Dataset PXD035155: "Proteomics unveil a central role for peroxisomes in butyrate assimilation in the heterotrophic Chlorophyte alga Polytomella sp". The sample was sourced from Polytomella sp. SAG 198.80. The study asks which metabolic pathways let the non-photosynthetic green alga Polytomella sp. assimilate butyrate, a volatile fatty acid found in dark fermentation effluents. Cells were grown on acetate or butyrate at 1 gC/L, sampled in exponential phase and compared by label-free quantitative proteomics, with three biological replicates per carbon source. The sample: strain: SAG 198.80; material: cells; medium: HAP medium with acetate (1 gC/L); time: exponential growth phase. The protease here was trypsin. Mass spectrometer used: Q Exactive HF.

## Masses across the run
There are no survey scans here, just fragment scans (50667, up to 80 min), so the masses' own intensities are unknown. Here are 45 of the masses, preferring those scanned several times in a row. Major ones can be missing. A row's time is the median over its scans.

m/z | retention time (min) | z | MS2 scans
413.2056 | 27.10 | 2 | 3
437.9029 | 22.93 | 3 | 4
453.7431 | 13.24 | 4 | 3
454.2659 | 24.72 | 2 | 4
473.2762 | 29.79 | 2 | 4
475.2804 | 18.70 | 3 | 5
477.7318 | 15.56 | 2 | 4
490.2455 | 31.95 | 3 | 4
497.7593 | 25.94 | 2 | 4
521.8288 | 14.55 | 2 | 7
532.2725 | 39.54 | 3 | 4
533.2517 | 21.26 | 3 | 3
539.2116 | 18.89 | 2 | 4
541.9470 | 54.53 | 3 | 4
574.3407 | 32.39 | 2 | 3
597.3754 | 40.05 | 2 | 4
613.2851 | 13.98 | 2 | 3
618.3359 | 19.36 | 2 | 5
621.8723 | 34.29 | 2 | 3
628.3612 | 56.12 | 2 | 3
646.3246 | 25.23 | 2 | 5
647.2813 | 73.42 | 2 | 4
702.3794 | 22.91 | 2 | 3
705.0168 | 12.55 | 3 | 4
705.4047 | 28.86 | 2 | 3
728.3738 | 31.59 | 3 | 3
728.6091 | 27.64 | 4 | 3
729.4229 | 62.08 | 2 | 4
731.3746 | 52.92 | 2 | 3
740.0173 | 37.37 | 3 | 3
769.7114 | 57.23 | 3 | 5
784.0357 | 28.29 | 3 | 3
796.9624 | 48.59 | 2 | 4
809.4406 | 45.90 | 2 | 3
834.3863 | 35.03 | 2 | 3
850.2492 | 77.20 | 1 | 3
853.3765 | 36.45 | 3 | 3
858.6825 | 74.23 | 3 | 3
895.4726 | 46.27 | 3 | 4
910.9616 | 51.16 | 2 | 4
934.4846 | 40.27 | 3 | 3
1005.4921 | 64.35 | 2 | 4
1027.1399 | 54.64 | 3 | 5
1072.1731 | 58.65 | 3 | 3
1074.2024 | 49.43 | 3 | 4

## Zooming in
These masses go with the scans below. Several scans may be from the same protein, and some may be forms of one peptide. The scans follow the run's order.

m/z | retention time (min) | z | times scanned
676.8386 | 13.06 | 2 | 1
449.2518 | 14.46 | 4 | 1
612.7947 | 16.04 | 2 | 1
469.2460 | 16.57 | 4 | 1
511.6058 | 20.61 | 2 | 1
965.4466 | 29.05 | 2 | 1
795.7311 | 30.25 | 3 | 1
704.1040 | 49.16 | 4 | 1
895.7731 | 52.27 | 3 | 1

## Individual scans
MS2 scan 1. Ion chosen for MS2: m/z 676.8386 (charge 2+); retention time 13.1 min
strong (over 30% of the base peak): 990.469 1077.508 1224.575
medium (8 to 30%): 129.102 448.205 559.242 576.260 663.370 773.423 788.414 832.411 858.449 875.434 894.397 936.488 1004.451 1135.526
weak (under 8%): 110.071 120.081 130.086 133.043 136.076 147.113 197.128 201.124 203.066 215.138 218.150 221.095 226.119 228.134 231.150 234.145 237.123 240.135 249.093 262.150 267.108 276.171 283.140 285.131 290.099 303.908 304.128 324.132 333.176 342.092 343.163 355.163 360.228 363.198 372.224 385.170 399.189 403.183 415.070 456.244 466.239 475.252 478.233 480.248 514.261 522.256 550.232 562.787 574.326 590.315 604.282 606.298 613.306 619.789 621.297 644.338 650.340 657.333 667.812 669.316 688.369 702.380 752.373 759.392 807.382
Peak labels: y1 147.11 | y2 218.15 | y3 333.18 | y4 448.21 | y5 576.26 | y7 788.41 | y9 990.47 | y10 1077.51 | y11 1224.58 | b2 276.17 | b3 363.20 | b4 478.23 | b10 1135.53 | y1-H2O 129.10 | y1-NH3 130.09 | y2-NH3 201.12 | y5-NH3 559.24 | y11-NH3²⁺ 604.28 | SD internal 203.07 | VQ internal 228.13 | SDS internal 290.10 | VQD internal 343.16 | SDSI internal 403.18 | IVQD internal 456.24 | immonium F 120.08
First choice: KFSDSIVQDDAK - 99%

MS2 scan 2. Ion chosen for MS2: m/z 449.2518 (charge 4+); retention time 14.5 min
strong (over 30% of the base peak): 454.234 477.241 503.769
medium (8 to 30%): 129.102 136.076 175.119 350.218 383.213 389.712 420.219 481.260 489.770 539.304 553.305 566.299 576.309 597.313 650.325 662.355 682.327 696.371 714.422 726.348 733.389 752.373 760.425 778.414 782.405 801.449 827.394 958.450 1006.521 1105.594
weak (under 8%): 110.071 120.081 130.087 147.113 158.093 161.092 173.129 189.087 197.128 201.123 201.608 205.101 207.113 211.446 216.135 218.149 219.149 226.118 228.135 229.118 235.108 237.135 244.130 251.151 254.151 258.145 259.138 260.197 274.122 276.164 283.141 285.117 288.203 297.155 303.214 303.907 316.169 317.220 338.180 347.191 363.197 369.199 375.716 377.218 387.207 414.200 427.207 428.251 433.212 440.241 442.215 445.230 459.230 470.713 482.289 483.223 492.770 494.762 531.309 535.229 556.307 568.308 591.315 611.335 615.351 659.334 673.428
Peak labels: y1 175.12 | y2 276.16 | y3 363.20 | y4 420.22 | y5 477.24 | y6 576.31 | b2 229.12 | b7 778.41 | b7²⁺ 389.71 | b8²⁺ 454.23 | b9 1006.52 | b9²⁺ 503.77 | b10 1105.59 | b10²⁺ 553.31 | b10³⁺ 369.20 | y1-NH3 158.09 | y2-NH3 259.14 | y4-H2O²⁺ 201.61 | y5-H2O 459.23 | y11-H2O²⁺ 568.31 | b8-H2O²⁺ 445.23 | b9-H2O²⁺ 494.76 | a2 201.12 | ST-CO internal 161.09 | ST internal 189.09 | DK-CO internal 216.14 | QV internal 228.14 | VH internal 237.14 | DK internal 244.13 | immonium H 110.07
First choice: LDKGQVHEVVLVGGSTR - 99%

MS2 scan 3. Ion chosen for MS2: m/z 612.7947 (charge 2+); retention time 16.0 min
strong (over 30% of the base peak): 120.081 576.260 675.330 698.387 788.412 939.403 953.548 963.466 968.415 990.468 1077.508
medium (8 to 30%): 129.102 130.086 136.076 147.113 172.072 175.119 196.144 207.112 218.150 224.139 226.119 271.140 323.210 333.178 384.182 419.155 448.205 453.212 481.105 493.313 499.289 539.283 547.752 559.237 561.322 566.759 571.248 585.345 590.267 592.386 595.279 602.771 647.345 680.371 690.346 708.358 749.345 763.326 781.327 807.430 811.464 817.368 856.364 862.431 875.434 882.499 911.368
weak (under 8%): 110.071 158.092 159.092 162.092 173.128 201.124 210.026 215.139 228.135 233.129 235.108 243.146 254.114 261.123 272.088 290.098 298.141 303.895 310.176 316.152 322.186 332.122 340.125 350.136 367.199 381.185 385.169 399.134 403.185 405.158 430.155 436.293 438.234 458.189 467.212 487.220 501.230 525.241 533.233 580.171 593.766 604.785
Compared with scan 1, this peptide measures about 128.09 Da lighter. Recurring here: that scan's y1, y2, y3, y4, y5, y7, y9 and y10. Moved by the same mass: that scan's b3 to 235.11 (b2 here), b4 to 350.14 (b3 here).
Peak labels: y1 147.11 | y2 218.15 | y3 333.18 | y4 448.21 | y5 576.26 | y6 675.33 | y7 788.41 | y8 875.43 | y8²⁺ 438.23 | y9 990.47 | y10 1077.51 | b2 235.11 | b3 350.14 | y1-H2O 129.10 | y1-NH3 130.09 | y2-NH3 201.12 | y3-NH3 316.15 | y5-NH3 559.24 | y9-NH3²⁺ 487.22 | b3-H2O 332.12 | b4-H2O 419.16 | a2 207.11 | SDS-H2O internal 272.09 | SDS internal 290.10 | SDSI internal 403.19 | QDDA internal 430.16 | VQDD internal 458.19 | immonium F 120.08
First choice: FSDSIVQDDAK - 99%

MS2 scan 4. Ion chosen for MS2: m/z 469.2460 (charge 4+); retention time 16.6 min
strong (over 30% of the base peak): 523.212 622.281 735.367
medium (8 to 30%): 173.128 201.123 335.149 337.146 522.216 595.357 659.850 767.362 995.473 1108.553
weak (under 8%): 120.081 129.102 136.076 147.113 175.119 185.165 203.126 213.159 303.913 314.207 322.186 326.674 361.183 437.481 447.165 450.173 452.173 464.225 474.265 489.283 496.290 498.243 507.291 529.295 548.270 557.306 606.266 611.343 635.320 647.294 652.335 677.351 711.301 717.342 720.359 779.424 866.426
Peak labels: y1 175.12 | y3 361.18 | y4 489.28 | y5 652.34 | y5²⁺ 326.67 | y6 767.36 | y7 866.43 | y8 995.47 | y8²⁺ 498.24 | y9 1108.55 | y11²⁺ 659.85 | b7-H2O 635.32 | immonium Y 136.08
First choice: AGPSDKPLIEVDYKGER - 99%

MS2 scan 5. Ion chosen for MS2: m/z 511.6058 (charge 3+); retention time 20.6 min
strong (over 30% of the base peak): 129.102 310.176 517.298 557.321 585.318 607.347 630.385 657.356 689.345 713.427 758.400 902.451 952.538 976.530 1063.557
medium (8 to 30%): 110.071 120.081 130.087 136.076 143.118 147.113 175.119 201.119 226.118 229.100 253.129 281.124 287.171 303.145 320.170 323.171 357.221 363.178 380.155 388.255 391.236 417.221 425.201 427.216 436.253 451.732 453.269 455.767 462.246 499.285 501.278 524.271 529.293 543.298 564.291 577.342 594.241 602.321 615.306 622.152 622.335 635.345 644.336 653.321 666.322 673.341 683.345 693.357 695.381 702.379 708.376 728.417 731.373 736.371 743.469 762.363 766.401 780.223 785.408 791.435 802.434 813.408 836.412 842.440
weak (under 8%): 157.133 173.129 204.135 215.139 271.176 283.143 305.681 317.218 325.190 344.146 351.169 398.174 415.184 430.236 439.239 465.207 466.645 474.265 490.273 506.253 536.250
Peak labels: y1 147.11 | y2 310.18 | y3 425.20 | y4 524.27 | y8 976.53 | y12²⁺ 702.38 | b3 226.12 | b7 653.32 | b8 766.40 | b13²⁺ 693.36 | y1-H2O 129.10 | y1-NH3 130.09 | y4-H2O 506.25 | immonium Y 136.08
First choice: AGPSDKPLIEVDYK at M+1 - 99%

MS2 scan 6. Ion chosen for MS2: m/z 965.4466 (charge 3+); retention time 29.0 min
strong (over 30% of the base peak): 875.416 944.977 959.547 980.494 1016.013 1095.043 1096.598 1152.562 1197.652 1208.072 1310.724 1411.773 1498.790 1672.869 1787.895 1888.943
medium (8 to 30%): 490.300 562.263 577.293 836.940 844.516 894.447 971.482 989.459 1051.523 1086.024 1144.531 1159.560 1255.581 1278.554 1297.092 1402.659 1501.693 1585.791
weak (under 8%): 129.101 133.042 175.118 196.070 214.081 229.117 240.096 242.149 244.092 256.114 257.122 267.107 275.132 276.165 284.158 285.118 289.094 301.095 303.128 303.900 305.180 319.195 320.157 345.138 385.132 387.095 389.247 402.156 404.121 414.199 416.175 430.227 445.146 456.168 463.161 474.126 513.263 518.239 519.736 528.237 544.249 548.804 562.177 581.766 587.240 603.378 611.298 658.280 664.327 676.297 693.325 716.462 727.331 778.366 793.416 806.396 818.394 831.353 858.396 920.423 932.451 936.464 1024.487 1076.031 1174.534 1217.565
Peak labels: none made
First choice: no confident match

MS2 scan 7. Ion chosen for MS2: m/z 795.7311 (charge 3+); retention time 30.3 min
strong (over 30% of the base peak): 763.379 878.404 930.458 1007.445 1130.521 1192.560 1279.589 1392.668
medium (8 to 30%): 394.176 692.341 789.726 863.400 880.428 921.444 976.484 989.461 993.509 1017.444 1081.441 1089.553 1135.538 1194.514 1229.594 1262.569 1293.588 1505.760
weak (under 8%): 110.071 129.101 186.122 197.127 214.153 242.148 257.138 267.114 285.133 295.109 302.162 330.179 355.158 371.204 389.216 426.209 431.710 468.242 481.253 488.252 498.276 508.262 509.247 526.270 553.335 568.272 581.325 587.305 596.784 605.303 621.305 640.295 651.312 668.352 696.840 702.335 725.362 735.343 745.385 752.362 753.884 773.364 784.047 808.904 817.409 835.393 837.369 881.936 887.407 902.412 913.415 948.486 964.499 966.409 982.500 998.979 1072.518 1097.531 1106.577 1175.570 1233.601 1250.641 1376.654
Peak labels: none made
First choice: unknown

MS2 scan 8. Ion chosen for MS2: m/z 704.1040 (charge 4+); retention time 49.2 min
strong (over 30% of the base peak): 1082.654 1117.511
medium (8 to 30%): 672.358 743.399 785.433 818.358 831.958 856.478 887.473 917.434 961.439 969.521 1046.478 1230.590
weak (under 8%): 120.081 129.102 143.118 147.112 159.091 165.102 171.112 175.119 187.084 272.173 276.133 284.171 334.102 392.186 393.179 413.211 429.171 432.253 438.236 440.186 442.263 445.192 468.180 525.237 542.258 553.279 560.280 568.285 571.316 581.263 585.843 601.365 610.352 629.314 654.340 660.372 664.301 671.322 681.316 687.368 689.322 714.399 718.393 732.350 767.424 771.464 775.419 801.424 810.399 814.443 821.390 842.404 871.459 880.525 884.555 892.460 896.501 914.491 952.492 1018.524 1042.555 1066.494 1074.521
Peak labels: y1 147.11 | y2 284.17 | y3 413.21 | y4 560.28 | y5 689.32 | y6 818.36 | y7 917.43 | y8 1046.48 | y9 1117.51 | y10 1230.59 | b4 442.26 | b5 571.32 | b6 672.36 | b7 785.43 | b8 856.48 | b9 1042.56 | y1-H2O 129.10 | y5-H2O 671.32 | b6-H2O 654.34 | b7-H2O 767.42 | DANQ internal 429.17 | VDET internal 445.19 | immonium F 120.08 | immonium W 159.09
First choice: KVVDETIAWIDANQLAEVEEFEHK - 99%
Likely also present: AVFQLNDTHPTIAVAELLR (3+), giving b2 171.11 | y1 175.12 | y5 601.37 | y7 771.46 | y8 884.56 | y10 1082.65

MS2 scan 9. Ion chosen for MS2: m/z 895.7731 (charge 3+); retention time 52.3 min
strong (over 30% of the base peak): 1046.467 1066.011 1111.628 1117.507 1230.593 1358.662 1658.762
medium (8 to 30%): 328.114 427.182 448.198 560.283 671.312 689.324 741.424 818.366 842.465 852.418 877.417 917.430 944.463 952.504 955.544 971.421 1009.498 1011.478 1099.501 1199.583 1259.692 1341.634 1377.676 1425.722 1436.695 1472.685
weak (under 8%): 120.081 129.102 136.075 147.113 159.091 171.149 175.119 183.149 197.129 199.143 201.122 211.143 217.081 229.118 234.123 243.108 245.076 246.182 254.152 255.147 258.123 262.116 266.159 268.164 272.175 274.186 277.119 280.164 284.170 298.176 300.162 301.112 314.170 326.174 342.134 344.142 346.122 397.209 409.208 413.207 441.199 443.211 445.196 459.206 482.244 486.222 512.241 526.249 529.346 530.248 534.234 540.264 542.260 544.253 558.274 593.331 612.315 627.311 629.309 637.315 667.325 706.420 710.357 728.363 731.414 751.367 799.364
Compared with scan 8, the neutral mass is about 128.09 Da lighter. Shared peaks include that scan's y3, y4, y5, y6, y7, y8, y9 and y10. Moved by the same mass: scan 8's b4 to 314.17 (b3 here).
Peak labels: y1 147.11 | y2 284.17 | y3 413.21 | y4 560.28 | y5 689.32 | y6 818.37 | y7 917.43 | y8 1046.47 | y9 1117.51 | y10 1230.59 | y11 1358.66 | y12 1472.69 | y14 1658.76 | b2 199.14 | b3 314.17 | b4 443.21 | b5 544.25 | y1-H2O 129.10 | y2-H2O 266.16 | y4-H2O 542.26 | y5-H2O 671.31 | y9-H2O 1099.50 | y11-NH3 1341.63 | y15-H2O²⁺ 877.42 | b5-H2O 526.25 | b7-H2O 710.36 | a2 171.15 | ID-CO internal 201.12 | DE-CO internal 217.08 | ID internal 229.12 | NQ internal 243.11 | DE internal 245.08 | AW internal 258.12 | EF internal 277.12 | DAN internal 301.11 | DET-H2O internal 328.11 | VDE internal 344.14 | DET internal 346.12 | DETI internal 459.21 | immonium F 120.08 | immonium W 159.09
First choice: VVDETIAWIDANQLAEVEEFEHK - 99%

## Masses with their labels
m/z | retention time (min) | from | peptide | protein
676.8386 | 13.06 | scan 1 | KFSDSIVQDDAK | Heat shock protein 70 (A0A7S0UIQ1)
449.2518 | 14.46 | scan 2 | LDKGQVHEVVLVGGSTR | Heat shock protein 70 (A0A7S0UIQ1)
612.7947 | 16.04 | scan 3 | FSDSIVQDDAK | Heat shock protein 70 (A0A7S0UIQ1)
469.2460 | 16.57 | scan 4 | AGPSDKPLIEVDYKGER | Heat shock protein 70 (A0A7S0UIQ1)
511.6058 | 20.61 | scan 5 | AGPSDKPLIEVDYK at M+1 | Heat shock protein 70 (A0A7S0UIQ1)
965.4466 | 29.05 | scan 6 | not assigned | -
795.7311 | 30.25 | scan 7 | not assigned | -
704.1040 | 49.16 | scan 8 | KVVDETIAWIDANQLAEVEEFEHK | Heat shock protein 70 (A0A7S0UIQ1)
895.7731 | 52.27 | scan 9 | VVDETIAWIDANQLAEVEEFEHK | Heat shock protein 70 (A0A7S0UIQ1)

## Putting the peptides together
- Scans 1, 2, 3, 4, 5, 8 and 9: 7 peptides of Heat shock protein 70 (PPAR00522_LOCUS358, A0A7S0UIQ1, Polytomella parva). These scans cover residues 78-89, 97-113, 335-351 and 582-605 of its 658 residues.